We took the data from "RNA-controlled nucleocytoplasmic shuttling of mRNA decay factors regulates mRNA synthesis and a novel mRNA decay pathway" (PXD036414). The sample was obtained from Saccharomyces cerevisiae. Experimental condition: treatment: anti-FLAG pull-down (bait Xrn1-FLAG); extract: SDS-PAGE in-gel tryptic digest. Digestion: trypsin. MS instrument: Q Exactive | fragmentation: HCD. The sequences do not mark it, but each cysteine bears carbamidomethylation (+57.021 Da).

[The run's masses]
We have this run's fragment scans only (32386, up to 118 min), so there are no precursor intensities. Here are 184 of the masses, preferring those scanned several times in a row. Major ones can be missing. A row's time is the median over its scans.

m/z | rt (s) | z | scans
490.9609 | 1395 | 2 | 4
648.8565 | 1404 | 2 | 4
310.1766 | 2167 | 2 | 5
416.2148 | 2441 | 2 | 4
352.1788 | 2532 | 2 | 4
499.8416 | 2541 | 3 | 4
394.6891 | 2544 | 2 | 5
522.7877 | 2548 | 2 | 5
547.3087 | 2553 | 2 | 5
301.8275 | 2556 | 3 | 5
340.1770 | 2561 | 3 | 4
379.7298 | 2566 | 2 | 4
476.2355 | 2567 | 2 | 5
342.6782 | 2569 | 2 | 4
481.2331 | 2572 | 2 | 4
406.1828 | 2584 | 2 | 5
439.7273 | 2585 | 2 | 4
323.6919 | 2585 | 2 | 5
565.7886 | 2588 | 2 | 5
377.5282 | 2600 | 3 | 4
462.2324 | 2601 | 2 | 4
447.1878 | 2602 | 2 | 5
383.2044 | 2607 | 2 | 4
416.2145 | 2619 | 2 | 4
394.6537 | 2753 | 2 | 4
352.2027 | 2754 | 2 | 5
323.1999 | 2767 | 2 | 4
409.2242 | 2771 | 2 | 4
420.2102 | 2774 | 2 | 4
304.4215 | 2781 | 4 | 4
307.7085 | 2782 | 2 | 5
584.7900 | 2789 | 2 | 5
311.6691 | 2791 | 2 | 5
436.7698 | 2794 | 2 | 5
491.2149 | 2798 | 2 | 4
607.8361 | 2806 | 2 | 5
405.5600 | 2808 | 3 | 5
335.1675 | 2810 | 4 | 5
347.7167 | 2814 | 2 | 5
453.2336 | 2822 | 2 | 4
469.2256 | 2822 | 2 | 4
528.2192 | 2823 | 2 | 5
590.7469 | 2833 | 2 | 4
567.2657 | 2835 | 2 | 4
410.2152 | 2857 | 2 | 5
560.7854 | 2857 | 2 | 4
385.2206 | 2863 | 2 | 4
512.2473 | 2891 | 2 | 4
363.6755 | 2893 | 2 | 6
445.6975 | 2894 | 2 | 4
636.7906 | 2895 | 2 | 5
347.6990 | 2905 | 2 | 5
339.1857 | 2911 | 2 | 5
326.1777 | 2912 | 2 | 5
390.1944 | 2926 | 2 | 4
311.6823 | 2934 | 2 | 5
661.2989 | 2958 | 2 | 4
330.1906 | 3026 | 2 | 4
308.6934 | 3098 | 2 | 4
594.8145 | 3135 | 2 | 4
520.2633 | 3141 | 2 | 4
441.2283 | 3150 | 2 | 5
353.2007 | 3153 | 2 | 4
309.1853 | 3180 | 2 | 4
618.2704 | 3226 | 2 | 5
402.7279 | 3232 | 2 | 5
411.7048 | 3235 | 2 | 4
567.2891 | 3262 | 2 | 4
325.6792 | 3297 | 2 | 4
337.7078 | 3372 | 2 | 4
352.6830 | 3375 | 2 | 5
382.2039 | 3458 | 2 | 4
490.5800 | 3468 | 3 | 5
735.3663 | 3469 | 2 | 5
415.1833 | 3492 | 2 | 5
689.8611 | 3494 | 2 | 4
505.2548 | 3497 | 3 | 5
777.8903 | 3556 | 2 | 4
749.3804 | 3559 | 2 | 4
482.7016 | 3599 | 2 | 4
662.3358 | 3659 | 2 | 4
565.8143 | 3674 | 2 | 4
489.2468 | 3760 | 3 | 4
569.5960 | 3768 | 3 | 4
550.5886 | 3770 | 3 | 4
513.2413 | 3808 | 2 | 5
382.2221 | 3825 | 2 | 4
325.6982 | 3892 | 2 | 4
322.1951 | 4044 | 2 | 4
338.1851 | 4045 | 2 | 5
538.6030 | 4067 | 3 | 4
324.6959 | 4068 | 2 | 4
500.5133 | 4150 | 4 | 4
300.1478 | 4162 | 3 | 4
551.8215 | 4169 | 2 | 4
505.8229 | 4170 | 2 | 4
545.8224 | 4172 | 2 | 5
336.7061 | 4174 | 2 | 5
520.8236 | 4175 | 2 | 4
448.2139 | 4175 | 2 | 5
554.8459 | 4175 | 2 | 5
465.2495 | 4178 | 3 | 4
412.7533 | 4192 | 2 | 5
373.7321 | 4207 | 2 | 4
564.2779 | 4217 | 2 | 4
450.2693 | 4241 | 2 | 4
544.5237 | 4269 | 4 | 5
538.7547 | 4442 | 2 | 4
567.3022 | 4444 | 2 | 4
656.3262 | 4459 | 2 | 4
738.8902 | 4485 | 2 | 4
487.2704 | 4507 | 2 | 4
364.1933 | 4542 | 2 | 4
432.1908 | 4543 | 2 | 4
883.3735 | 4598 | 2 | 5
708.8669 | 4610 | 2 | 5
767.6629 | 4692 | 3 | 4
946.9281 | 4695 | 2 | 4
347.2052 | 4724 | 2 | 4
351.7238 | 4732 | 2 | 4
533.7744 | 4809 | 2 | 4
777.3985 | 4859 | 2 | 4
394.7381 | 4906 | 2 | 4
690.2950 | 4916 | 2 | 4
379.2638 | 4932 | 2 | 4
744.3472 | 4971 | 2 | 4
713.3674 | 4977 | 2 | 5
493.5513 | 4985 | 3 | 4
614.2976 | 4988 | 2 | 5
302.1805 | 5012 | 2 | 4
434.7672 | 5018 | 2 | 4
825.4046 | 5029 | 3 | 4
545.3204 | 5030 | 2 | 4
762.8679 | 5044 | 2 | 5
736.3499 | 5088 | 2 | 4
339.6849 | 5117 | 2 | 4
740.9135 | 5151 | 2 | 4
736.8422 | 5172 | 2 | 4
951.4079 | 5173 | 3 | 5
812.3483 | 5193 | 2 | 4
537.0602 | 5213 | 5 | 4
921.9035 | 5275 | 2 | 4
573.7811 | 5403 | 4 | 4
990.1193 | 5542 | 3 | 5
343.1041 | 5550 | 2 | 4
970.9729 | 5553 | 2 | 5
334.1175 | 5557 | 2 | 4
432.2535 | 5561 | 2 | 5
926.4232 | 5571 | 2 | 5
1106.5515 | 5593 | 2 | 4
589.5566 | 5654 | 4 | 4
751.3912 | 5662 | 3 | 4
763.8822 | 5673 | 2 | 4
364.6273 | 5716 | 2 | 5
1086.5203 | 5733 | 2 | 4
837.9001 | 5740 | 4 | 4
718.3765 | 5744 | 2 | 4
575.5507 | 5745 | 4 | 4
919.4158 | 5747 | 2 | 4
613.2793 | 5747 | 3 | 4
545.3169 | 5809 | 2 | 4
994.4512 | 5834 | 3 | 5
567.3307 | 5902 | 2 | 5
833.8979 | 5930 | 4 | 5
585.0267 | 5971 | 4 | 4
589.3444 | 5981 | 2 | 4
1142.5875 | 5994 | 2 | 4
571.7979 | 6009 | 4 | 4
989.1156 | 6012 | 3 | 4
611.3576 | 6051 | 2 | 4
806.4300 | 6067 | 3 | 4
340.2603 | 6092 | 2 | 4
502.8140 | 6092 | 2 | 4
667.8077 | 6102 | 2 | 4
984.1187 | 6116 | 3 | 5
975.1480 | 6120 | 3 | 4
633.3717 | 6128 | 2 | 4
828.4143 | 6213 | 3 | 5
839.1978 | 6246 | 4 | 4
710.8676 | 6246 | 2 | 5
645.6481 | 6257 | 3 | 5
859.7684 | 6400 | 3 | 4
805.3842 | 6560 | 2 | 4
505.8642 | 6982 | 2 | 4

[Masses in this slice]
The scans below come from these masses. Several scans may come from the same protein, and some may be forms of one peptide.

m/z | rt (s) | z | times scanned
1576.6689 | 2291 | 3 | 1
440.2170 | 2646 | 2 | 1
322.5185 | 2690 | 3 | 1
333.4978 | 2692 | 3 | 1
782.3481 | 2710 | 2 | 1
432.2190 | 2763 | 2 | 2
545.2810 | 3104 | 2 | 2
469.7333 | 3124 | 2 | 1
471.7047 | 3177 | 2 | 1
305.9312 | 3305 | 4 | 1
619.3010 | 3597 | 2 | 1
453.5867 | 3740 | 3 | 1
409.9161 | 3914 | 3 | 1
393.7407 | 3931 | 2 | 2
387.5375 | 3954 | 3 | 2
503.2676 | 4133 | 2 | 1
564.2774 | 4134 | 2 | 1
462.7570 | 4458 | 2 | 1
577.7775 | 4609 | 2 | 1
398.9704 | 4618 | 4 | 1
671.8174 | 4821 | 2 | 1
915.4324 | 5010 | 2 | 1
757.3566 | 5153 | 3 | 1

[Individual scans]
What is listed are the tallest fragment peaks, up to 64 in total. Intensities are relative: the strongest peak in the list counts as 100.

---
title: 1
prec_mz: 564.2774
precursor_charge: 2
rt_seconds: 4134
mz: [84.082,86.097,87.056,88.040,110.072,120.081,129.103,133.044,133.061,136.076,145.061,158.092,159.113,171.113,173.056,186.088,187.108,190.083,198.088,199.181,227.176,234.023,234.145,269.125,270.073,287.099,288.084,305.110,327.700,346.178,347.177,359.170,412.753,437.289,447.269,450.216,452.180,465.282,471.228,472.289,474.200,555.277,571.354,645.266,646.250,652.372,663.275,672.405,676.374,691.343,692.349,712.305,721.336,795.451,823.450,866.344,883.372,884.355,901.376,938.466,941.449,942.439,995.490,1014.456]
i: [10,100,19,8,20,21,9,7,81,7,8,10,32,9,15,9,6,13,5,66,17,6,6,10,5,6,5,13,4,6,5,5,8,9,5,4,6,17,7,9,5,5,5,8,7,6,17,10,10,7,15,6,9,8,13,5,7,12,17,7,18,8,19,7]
Proposed peptide: SVCETFAVSK (prob. 0.90)
Interpreted peaks: 159.113 -> a2 | 120.081 -> imm. F | 941.449 -> y8 | 84.082 -> imm. K-17 | 129.103 -> y1-18 | 471.228 -> y8^2 | 133.044 -> imm. C(cam) | 187.108 -> b2 | 234.145 -> y2 | 652.372 -> y6 | 555.277 -> parent-18^2

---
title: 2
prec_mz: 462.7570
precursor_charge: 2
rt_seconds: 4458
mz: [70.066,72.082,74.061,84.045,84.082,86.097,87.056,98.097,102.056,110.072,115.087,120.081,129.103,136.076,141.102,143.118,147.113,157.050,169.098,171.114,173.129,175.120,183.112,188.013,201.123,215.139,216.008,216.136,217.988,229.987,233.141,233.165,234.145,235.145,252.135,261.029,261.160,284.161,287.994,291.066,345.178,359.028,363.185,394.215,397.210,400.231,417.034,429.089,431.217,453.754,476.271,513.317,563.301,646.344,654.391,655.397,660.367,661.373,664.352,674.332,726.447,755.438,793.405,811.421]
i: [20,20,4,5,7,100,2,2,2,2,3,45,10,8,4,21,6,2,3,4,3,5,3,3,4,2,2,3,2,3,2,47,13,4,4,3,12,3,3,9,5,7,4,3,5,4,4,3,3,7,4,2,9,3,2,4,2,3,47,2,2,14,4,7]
Proposed peptide: LFTSLESK (prob. 0.99)
Interpreted peaks: 86.097 -> imm. L/I | 664.352 -> y6 | 233.165 -> a2 | 120.081 -> imm. F | 234.145 -> y2 | 261.160 -> b2 | 129.103 -> y1-18 | 563.301 -> y5 | 811.421 -> y7 | 84.082 -> imm. K-17 | 453.754 -> parent-18^2 | 147.113 -> y1 | 345.178 -> y3-18 | 84.045 -> imm. E-18 | 397.210 -> y7-18^2 | 74.061 -> imm. T | 476.271 -> y4 | 793.405 -> y7-18 | 201.123 -> int(SL) | 363.185 -> y3 | 216.136 -> y2-18 | 431.217 -> int(TSLE) | 173.129 -> int(SL-28) | 646.344 -> y6-18 | 183.112 -> int(SL-18) | 102.056 -> imm. E

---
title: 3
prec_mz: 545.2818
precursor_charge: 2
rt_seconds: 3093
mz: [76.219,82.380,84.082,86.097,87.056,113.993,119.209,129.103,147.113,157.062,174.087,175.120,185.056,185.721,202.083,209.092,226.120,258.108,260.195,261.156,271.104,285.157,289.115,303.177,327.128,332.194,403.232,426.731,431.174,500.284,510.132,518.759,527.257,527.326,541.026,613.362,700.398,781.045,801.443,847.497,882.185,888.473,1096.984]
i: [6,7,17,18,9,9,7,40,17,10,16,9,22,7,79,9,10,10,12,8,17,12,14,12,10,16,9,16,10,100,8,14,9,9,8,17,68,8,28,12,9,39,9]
Proposed peptide: SNSTSLPAANK (prob. 0.99)
Interpreted peaks: 500.284 -> y5 | 202.083 -> b2 | 700.398 -> y7 | 129.103 -> y1-18 | 888.473 -> y9 | 801.443 -> y8 | 185.056 -> b2-17 | 86.097 -> imm. L/I | 84.082 -> imm. K-17 | 271.104 -> b3-18 | 613.362 -> y6 | 147.113 -> y1 | 332.194 -> y3 | 174.087 -> a2 | 289.115 -> b3 | 87.056 -> imm. N | 403.232 -> y4 | 261.156 -> y2

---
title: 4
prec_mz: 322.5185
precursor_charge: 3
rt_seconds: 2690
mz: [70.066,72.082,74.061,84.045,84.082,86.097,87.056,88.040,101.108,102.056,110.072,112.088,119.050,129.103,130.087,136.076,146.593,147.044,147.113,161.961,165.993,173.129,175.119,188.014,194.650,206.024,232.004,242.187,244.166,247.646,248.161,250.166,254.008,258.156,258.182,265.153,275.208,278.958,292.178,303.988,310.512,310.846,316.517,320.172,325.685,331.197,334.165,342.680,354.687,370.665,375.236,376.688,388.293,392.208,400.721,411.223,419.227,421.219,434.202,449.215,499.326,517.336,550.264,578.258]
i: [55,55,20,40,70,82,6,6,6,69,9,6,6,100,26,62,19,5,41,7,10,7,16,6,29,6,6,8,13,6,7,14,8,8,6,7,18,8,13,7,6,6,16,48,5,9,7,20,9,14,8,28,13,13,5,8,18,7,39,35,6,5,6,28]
Proposed peptide: RYEELKK (prob. 0.98)
Interpreted peaks: 129.103 -> y1-18 | 86.097 -> imm. L/I | 84.082 -> imm. K-17 | 102.056 -> imm. E | 136.076 -> imm. Y | 320.172 -> b2 | 147.113 -> y1 | 84.045 -> imm. E-18 | 449.215 -> b3 | 194.650 -> y3^2 | 578.258 -> b4 | 130.087 -> y1-17 | 74.061 -> y1^2 | 275.208 -> y2 | 316.517 -> parent-18^3 | 250.166 -> y4-18^2 | 388.293 -> y3 | 292.178 -> a2 | 421.219 -> a3 | 550.264 -> a4 | 101.108 -> imm. K | 499.326 -> y4-18 | 112.088 -> imm. R-17 | 258.182 -> y2-17 | 517.336 -> y4

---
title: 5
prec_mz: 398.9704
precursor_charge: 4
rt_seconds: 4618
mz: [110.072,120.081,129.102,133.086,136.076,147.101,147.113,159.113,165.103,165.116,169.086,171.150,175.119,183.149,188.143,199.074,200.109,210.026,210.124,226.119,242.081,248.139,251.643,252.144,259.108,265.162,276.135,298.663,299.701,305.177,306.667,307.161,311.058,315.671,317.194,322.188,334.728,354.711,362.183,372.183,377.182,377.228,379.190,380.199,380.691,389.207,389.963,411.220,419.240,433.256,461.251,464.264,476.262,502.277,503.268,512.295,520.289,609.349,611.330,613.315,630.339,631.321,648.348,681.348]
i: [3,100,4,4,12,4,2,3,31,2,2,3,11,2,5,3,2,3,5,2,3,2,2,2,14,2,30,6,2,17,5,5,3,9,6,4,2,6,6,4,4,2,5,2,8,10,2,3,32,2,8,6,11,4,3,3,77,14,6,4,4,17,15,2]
Proposed peptide: ELHVYGSVVPLHSR (prob. 0.90)
Interpreted peaks: 305.177 -> y5^2 | 609.349 -> y5 | 136.076 -> imm. Y | 175.119 -> y1 | 461.251 -> b4-18 | 362.183 -> b3-18 | 354.711 -> y6^2 | 110.072 -> imm. H | 512.295 -> y4 | 248.139 -> y4-17^2 | 200.109 -> y3^2

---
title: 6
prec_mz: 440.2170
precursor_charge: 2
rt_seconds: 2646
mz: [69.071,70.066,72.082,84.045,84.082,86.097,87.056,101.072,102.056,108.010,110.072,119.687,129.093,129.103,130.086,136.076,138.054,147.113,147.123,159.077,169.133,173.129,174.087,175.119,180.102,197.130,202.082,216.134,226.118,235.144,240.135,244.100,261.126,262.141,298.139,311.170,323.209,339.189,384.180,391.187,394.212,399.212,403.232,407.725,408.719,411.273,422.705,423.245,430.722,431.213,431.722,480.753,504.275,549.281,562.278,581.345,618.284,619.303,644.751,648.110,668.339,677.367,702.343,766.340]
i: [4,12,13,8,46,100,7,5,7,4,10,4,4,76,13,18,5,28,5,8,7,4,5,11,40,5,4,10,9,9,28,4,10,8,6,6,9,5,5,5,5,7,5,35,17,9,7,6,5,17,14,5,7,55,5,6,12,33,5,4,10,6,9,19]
Proposed peptide: IM(ox)DTAGQK (prob. 0.99)
Interpreted peaks: 86.097 -> imm. L/I | 129.103 -> y1-18 | 84.082 -> imm. K-17 | 619.303 -> y6 | 147.113 -> y1 | 766.340 -> y7 | 431.213 -> parent-18^2 | 130.086 -> y1-17 | 261.126 -> b2 | 702.343 -> y7-64 | 84.045 -> imm. Q-17 | 504.275 -> y5 | 197.130 -> b2-64 | 101.072 -> imm. Q | 403.232 -> y4

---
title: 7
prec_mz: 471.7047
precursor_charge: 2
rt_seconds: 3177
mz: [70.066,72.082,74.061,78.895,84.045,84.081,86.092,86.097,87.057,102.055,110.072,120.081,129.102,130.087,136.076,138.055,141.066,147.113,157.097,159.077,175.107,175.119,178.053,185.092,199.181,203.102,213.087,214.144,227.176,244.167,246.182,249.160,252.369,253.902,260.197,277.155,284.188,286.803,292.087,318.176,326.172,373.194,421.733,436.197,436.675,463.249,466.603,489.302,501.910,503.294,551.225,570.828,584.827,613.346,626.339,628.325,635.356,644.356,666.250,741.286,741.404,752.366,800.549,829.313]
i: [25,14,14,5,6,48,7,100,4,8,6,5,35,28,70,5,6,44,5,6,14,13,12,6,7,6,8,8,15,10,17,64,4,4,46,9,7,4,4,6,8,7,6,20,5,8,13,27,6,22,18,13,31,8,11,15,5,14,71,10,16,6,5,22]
Proposed peptide: LYDDTCR (prob. 0.98)
Interpreted peaks: 86.097 -> imm. L/I | 666.250 -> y5 | 136.076 -> imm. Y | 249.160 -> a2 | 829.313 -> y6 | 436.197 -> y3 | 551.225 -> y4 | 74.061 -> imm. T | 175.119 -> y1 | 277.155 -> b2

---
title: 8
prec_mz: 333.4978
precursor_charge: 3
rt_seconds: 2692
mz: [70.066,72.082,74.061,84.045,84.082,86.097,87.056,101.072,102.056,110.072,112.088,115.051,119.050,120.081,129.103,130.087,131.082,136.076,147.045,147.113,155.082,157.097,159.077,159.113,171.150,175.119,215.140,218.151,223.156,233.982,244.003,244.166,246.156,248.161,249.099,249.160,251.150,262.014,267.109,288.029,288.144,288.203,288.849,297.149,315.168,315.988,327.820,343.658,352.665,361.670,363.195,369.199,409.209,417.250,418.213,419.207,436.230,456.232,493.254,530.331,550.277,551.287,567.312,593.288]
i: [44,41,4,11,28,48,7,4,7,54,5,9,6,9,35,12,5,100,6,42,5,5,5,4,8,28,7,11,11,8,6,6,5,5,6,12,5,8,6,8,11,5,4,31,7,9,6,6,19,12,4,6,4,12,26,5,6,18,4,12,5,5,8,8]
Proposed peptide: YLEHSGHR (prob. 0.99)
Interpreted peaks: 136.076 -> imm. Y | 110.072 -> imm. H | 86.097 -> imm. L/I | 297.149 -> y5^2 | 175.119 -> y1 | 418.213 -> y7^2 | 352.665 -> y6-18^2 | 456.232 -> y4 | 361.670 -> y6^2 | 249.160 -> a2 | 84.045 -> imm. E-18 | 288.144 -> y5-18^2 | 593.288 -> y5 | 102.056 -> imm. E | 267.109 -> int(EH) | 249.099 -> int(EH-18) | 369.199 -> y3 | 327.820 -> parent-17^3 | 112.088 -> imm. R-17 | 409.209 -> y7-18^2

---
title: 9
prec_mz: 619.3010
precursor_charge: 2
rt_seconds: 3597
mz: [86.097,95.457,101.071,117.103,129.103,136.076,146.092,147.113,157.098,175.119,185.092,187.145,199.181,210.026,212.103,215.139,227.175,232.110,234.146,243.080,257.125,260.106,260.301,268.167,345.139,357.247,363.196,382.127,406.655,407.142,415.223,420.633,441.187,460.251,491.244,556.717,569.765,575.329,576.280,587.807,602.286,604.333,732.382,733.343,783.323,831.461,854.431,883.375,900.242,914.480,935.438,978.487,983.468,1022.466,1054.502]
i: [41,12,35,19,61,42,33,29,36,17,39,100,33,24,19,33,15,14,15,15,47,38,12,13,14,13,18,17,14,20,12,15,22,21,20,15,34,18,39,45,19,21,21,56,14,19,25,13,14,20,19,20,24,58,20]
Proposed peptide: VCM(ox)VQISQEK (prob. 0.99)
Interpreted peaks: 129.103 -> y1-18 | 86.097 -> imm. L/I | 260.106 -> b2 | 101.071 -> imm. Q | 569.765 -> y9^2 | 147.113 -> y1 | 604.333 -> y5 | 732.382 -> y6 | 407.142 -> b3 | 491.244 -> y4 | 978.487 -> y8 | 831.461 -> y7 | 232.110 -> a2

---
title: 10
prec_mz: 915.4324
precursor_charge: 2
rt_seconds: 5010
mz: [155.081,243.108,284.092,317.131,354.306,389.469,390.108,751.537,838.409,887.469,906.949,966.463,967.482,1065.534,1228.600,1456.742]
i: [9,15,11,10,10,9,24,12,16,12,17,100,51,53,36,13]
Proposed peptide: VNCDLYVGASGNELYR (prob. 0.90)
Interpreted peaks: 966.463 -> y9 | 1065.534 -> y10 | 1228.600 -> y11 | 390.108 -> int(NCD) | 838.409 -> y7

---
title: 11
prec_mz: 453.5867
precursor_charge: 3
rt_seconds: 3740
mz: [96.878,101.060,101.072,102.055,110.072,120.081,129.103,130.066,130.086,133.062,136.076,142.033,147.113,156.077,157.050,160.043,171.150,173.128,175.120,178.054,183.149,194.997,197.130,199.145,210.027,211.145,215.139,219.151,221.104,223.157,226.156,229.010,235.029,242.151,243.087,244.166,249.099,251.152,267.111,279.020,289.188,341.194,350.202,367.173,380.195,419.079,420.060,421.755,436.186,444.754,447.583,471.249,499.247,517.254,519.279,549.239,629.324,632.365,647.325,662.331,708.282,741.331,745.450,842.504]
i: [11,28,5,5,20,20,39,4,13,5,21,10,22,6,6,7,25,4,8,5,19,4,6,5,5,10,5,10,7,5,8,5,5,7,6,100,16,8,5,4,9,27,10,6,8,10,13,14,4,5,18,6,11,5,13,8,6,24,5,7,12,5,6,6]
Proposed peptide: EHIHPIITEAAK (prob. 0.99)
Interpreted peaks: 129.103 -> y1-18 | 632.365 -> y6 | 147.113 -> y1 | 110.072 -> imm. H | 447.583 -> parent-18^3 | 249.099 -> b2-18 | 421.755 -> y8^2 | 130.086 -> y1-17 | 519.279 -> y5 | 499.247 -> b4-18 | 289.188 -> y3 | 380.195 -> b3 | 745.450 -> y7 | 842.504 -> y8 | 267.111 -> b2 | 102.055 -> a1 | 517.254 -> b4

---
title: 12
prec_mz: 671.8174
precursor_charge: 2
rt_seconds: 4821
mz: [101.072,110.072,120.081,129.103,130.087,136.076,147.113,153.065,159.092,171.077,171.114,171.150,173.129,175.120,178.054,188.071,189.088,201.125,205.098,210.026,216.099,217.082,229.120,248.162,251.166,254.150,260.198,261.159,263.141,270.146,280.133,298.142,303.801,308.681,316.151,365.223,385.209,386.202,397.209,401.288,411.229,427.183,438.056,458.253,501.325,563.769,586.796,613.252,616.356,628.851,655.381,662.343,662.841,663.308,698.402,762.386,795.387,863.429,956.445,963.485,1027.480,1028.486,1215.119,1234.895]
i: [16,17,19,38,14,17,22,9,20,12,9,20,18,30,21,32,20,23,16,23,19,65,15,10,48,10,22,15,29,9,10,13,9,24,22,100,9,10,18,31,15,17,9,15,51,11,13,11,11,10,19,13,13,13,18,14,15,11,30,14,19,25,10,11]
Proposed peptide: SEVATM(ox)DFADLK (prob. 0.90)
Interpreted peaks: 217.082 -> b2 | 129.103 -> y1-18 | 956.445 -> y8 | 260.198 -> y2 | 316.151 -> b3 | 147.113 -> y1 | 189.088 -> a2 | 1027.480 -> y9 | 120.081 -> imm. F | 130.087 -> y1-17 | 963.485 -> y9-64 | 298.142 -> b3-18 | 663.308 -> parent-17^2 | 563.769 -> y10^2

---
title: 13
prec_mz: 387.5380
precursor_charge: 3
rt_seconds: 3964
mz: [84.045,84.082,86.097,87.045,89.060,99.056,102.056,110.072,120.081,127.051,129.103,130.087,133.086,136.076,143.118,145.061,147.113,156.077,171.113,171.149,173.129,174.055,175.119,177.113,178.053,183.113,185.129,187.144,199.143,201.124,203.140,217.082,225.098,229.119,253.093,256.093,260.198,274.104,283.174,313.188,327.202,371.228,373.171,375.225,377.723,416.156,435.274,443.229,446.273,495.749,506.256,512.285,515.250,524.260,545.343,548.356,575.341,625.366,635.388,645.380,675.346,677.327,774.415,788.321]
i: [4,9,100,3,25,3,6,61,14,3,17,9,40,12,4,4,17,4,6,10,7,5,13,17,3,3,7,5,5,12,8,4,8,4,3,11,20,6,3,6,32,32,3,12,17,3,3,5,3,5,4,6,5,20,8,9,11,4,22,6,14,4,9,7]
Proposed peptide: EDKIWNDLK (prob. 0.99)
Interpreted peaks: 86.097 -> imm. L/I | 260.198 -> y2 | 129.103 -> y1-18 | 147.113 -> y1 | 675.346 -> y5 | 375.225 -> y3 | 84.082 -> imm. K-17 | 130.087 -> y1-17 | 102.056 -> a1 | 84.045 -> imm. E-18 | 217.082 -> a2 | 416.156 -> int(WND) | 373.171 -> b3

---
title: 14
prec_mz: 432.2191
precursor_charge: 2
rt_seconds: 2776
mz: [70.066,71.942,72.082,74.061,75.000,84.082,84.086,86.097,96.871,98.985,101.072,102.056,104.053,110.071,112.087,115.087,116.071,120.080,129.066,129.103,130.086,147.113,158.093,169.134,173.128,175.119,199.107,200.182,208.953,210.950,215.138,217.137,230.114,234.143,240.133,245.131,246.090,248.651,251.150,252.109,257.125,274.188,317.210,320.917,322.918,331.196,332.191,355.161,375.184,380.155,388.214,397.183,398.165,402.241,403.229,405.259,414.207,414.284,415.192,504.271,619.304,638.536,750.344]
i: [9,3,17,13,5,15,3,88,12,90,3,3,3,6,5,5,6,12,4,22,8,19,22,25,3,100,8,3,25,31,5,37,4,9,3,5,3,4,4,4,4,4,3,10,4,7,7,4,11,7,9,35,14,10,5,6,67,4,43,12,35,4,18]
Relative to scan 6, the neutral mass is about 16.00 Da lighter. Shared peaks include that scan's y1, y4, y5 and y6. Shifted by that mass: that scan's b2 to 245.131, y7 to 750.344.
Proposed peptide: IMDTAGQK (prob. 0.99)
Interpreted peaks: 86.097 -> imm. L/I | 217.137 -> a2 | 619.304 -> y6 | 129.103 -> y1-18 | 147.113 -> y1 | 750.344 -> y7 | 84.082 -> imm. K-17 | 74.061 -> imm. T | 504.271 -> y5 | 130.086 -> y1-17 | 332.191 -> y3 | 403.229 -> y4 | 245.131 -> b2 | 257.125 -> int(AGQ) | 230.114 -> int(TAG) | 101.072 -> imm. Q | 104.053 -> imm. M

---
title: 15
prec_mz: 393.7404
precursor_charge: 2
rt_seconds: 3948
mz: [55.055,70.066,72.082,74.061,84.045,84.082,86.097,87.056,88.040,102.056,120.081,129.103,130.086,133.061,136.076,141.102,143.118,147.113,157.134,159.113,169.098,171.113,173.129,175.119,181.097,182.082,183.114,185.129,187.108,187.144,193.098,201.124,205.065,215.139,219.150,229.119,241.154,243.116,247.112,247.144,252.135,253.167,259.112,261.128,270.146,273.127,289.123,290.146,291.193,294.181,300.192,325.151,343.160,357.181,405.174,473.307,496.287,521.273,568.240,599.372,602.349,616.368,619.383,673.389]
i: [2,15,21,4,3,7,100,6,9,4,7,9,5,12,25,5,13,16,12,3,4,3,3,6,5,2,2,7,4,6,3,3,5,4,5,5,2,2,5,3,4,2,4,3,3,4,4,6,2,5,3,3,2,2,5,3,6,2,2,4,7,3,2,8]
Proposed peptide: LAEVNLK (prob. 0.95)
Interpreted peaks: 86.097 -> imm. L/I | 72.082 -> imm. V | 147.113 -> y1 | 157.134 -> a2 | 129.103 -> y1-18 | 673.389 -> y6 | 185.129 -> b2 | 602.349 -> y5 | 84.082 -> imm. K-17 | 87.056 -> imm. N | 130.086 -> y1-17 | 229.119 -> int(EV) | 102.056 -> imm. E | 473.307 -> y4 | 84.045 -> imm. E-18 | 325.151 -> int(EVN-18) | 201.124 -> int(EV-28) | 343.160 -> int(EVN)

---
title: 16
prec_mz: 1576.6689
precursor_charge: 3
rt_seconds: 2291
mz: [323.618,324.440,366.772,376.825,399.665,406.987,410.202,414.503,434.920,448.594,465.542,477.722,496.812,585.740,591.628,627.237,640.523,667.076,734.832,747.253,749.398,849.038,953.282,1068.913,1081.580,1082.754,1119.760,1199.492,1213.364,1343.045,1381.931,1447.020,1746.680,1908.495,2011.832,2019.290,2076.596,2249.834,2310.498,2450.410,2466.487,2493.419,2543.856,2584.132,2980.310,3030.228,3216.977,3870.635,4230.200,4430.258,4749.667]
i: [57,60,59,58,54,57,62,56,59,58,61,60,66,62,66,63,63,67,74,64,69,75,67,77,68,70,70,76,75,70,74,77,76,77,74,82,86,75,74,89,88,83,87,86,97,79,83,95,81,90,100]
Proposed peptide: unidentified

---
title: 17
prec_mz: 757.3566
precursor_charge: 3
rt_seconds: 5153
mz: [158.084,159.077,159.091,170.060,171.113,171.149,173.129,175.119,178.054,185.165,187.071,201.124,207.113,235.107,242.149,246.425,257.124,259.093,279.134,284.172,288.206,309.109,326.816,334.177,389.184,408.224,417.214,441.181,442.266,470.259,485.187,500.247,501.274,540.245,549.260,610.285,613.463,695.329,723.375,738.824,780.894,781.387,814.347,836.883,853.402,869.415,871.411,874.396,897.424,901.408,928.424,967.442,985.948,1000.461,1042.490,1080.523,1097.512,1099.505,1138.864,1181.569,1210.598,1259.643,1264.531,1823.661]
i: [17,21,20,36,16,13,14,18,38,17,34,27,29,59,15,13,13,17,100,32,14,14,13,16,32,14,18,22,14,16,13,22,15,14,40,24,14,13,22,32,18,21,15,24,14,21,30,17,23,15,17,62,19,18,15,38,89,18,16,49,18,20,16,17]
Proposed peptide: GELGLQAM(ox)EDLPEEEITDHK (prob. 0.99)
Interpreted peaks: 1097.512 -> y9 | 549.260 -> y9^2 | 187.071 -> b2 | 284.172 -> y2 | 871.411 -> y7 | 836.883 -> y14^2 | 500.247 -> y4 | 159.077 -> a2 | 985.948 -> y17^2 | 1210.598 -> y10 | 1000.461 -> y8 | 470.259 -> b5 | 1042.490 -> y18^2 | 442.266 -> a5 | 853.402 -> y7-18 | 695.329 -> y18^3 | 485.187 -> int(PEEE)

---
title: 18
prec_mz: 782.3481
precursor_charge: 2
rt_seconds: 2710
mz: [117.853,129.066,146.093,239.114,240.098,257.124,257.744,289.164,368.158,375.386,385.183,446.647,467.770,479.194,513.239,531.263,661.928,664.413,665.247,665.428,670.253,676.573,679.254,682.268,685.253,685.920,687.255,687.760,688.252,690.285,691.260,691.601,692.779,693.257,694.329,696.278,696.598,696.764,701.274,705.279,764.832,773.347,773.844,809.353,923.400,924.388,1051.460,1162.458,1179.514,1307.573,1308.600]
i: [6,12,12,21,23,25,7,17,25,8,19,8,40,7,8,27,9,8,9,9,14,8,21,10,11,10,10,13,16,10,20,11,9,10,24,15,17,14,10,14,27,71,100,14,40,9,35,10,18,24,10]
Proposed peptide: QQQQQNDYNQNR (prob. 0.99)
Interpreted peaks: 773.844 -> parent-18^2 13C | 773.347 -> parent-18^2 | 923.400 -> y7 | 1051.460 -> y8 | 531.263 -> y4 | 368.158 -> b3-17 | 257.124 -> b2 | 694.329 -> y5 | 1307.573 -> y10 | 240.098 -> b2-17 | 239.114 -> b2-18 | 385.183 -> b3 | 1179.514 -> y9 | 289.164 -> y2 | 809.353 -> y6 | 513.239 -> b4

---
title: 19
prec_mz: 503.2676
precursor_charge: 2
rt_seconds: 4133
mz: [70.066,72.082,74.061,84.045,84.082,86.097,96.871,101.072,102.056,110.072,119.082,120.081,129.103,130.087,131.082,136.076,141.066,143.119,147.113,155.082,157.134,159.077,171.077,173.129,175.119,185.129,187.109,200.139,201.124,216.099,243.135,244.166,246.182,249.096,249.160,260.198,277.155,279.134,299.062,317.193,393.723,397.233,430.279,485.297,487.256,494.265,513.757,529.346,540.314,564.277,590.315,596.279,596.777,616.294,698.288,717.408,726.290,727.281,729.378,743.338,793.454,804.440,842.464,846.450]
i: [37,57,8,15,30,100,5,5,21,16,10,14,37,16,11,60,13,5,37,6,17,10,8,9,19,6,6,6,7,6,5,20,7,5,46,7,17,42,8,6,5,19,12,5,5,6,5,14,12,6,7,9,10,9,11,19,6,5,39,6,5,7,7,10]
Proposed peptide: YLLENEPK (prob. 0.99)
Interpreted peaks: 86.097 -> imm. L/I | 136.076 -> imm. Y | 249.160 -> a2 | 729.378 -> y6 | 147.113 -> y1 | 129.103 -> y1-18 | 70.066 -> imm. P | 84.082 -> imm. K-17 | 102.056 -> imm. E | 244.166 -> y2 | 277.155 -> b2 | 130.087 -> y1-17 | 84.045 -> imm. E-18 | 616.294 -> y5 | 842.464 -> y7 | 494.265 -> parent-18^2 | 487.256 -> y4

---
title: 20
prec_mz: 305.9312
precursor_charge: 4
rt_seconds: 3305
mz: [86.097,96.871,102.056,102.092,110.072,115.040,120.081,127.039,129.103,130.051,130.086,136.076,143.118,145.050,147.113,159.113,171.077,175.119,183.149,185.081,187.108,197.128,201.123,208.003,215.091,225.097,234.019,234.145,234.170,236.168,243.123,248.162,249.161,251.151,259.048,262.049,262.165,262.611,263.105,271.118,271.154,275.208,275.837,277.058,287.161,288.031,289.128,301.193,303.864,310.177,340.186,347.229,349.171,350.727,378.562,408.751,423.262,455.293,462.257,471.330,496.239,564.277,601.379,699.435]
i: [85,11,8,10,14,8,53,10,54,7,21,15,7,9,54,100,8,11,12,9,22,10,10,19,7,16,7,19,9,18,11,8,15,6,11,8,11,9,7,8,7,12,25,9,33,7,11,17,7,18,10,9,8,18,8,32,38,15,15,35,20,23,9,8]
Proposed peptide: SSHPIEVPVKK (prob. 0.99)
Interpreted peaks: 86.097 -> imm. L/I | 129.103 -> y1-18 | 147.113 -> y1 | 471.330 -> y4 | 130.086 -> y1-17 | 236.168 -> y4^2 | 455.293 -> y8^2 | 110.072 -> imm. H | 275.208 -> y2 | 340.186 -> int(PIE) | 102.056 -> imm. E | 699.435 -> y6 | 378.562 -> y10^3 | 303.864 -> y8^3

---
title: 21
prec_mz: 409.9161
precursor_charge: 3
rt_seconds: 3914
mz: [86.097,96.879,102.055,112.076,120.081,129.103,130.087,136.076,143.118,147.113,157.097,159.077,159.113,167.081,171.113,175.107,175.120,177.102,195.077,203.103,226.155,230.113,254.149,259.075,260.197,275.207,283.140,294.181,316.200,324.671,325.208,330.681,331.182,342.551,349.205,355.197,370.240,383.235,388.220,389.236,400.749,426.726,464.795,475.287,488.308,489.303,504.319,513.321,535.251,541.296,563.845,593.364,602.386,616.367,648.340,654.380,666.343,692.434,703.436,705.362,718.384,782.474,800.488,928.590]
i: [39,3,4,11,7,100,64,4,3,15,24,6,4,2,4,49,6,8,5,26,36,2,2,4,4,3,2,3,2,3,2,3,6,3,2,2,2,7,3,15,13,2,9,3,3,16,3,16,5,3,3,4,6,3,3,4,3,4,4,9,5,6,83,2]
Proposed peptide: TTPKPTLTQLK (prob. 0.99)
Interpreted peaks: 129.103 -> y1-18 | 800.488 -> y7 | 130.087 -> y1-17 | 175.107 -> a2 | 86.097 -> imm. L/I | 226.155 -> int(PK) | 203.103 -> b2 | 489.303 -> y4 | 513.321 -> y9^2 | 147.113 -> y1 | 400.749 -> y7^2 | 464.795 -> y8^2 | 602.386 -> y5 | 782.474 -> y7-18 | 703.436 -> y6 | 654.380 -> int(PTLTQL) | 260.197 -> y2 | 541.296 -> int(PTLTQ) | 504.319 -> y9-18^2 | 563.845 -> y10^2 | 342.551 -> y9^3 | 928.590 -> y8 | 230.113 -> int(TQ) | 254.149 -> b5-18^2

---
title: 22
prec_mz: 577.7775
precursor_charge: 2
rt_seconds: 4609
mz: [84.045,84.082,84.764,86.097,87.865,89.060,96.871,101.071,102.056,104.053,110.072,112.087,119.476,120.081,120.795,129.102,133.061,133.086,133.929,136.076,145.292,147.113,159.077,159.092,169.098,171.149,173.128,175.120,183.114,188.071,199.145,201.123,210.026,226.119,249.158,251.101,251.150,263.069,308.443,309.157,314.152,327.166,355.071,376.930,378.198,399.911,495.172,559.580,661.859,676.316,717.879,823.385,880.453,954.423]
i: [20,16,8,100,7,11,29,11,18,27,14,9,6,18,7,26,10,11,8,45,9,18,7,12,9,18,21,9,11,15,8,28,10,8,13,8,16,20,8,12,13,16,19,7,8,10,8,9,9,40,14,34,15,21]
Proposed peptide: VTMFGAACAAR (prob. 0.90)
Interpreted peaks: 676.316 -> y7 | 823.385 -> y8 | 201.123 -> b2 | 104.053 -> imm. M | 954.423 -> y9 | 173.128 -> a2 | 120.081 -> imm. F | 314.152 -> b3-18 | 183.114 -> b2-18 | 112.087 -> imm. R-17 | 175.120 -> y1

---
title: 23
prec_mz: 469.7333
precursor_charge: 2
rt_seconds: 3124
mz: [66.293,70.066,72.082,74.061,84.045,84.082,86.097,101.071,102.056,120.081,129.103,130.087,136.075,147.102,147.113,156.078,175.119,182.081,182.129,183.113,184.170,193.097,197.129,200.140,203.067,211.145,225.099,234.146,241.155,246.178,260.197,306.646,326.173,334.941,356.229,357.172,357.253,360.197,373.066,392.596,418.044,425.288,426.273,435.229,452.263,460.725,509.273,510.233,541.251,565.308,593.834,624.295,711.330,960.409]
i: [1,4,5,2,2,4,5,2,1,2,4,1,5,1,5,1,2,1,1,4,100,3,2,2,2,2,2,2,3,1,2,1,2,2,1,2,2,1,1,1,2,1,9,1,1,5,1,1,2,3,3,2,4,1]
Proposed peptide: QVSDFQSK (prob. 0.90)
Interpreted peaks: 72.082 -> imm. V | 460.725 -> parent-18^2 | 147.113 -> y1 | 129.103 -> y1-18 | 711.330 -> y6 | 84.082 -> imm. K-17 | 84.045 -> imm. Q-17 | 624.295 -> y5 | 200.140 -> a2 | 101.071 -> a1 | 120.081 -> imm. F | 234.146 -> y2 | 130.087 -> y1-17 | 509.273 -> y4

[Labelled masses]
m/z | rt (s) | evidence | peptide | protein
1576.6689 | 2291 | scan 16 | unknown | -
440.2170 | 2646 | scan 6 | IM(ox)DTAGQK | GND1 (or a close relative)
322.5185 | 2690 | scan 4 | RYEELKK | GND1
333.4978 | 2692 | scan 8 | YLEHSGHR | PAT1
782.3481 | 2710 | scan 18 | QQQQQNDYNQNR | EDC3
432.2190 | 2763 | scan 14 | IMDTAGQK | GND1 (or a close relative)
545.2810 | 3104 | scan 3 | SNSTSLPAANK | EDC3
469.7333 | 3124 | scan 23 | QVSDFQSK | AIM9
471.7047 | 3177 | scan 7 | LYDDTCR | PCM1
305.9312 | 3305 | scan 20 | SSHPIEVPVKK | APE2
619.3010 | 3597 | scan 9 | VCM(ox)VQISQEK | ADE6
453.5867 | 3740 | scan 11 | EHIHPIITEAAK | MCM4
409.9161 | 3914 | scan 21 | TTPKPTLTQLK | PAT1
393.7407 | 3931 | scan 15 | LAEVNLK | RPO21
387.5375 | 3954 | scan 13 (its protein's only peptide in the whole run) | EDKIWNDLK | VPS33 (rests on one peptide)
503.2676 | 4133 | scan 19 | YLLENEPK | DCP1
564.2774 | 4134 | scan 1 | SVCETFAVSK | ELP3
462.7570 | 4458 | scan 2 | LFTSLESK | PAT1
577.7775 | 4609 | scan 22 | VTMFGAACAAR | APE2
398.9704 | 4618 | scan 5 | ELHVYGSVVPLHSR | ELP3
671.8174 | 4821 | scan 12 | SEVATM(ox)DFADLK | AIM9
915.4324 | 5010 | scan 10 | VNCDLYVGASGNELYR | ENP2
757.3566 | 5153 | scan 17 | GELGLQAM(ox)EDLPEEEITDHK | YKR018C (or a close relative)

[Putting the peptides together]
- Scans 1 and 5: 2 peptides of Elongator complex protein 3 (ELP3, Q02908). These scans cover residues 275-284 and 485-498 of its 557 residues.
- Scans 2, 8 and 21: 3 peptides of Deadenylation-dependent mRNA-decapping factor PAT1 (PAT1, P25644). These scans cover residues 331-338, 572-582 and 669-676 of its 796 residues.
- Scans 3 and 18: 2 peptides of Enhancer of mRNA-decapping protein 3 (EDC3, P39998). These scans cover residues 74-85 and 259-269 of its 551 residues.
- Scans 4, 6 and 14: 2 peptides of 6-phosphogluconate dehydrogenase, decarboxylating 1 (GND1, P38720). These scans cover residues 111-117 and 252-259 of its 489 residues. 1 of the peptides could also come from a close relative.
- Scans 12 and 23: 2 peptides of Altered inheritance of mitochondria protein 9, mitochondrial (AIM9, P40053). These scans cover residues 186-197 and 255-262 of its 627 residues.
- Scans 20 and 22: 2 peptides of Aminopeptidase 2, mitochondrial (APE2, P32454). These scans cover residues 459-469 and 743-753 of its 952 residues.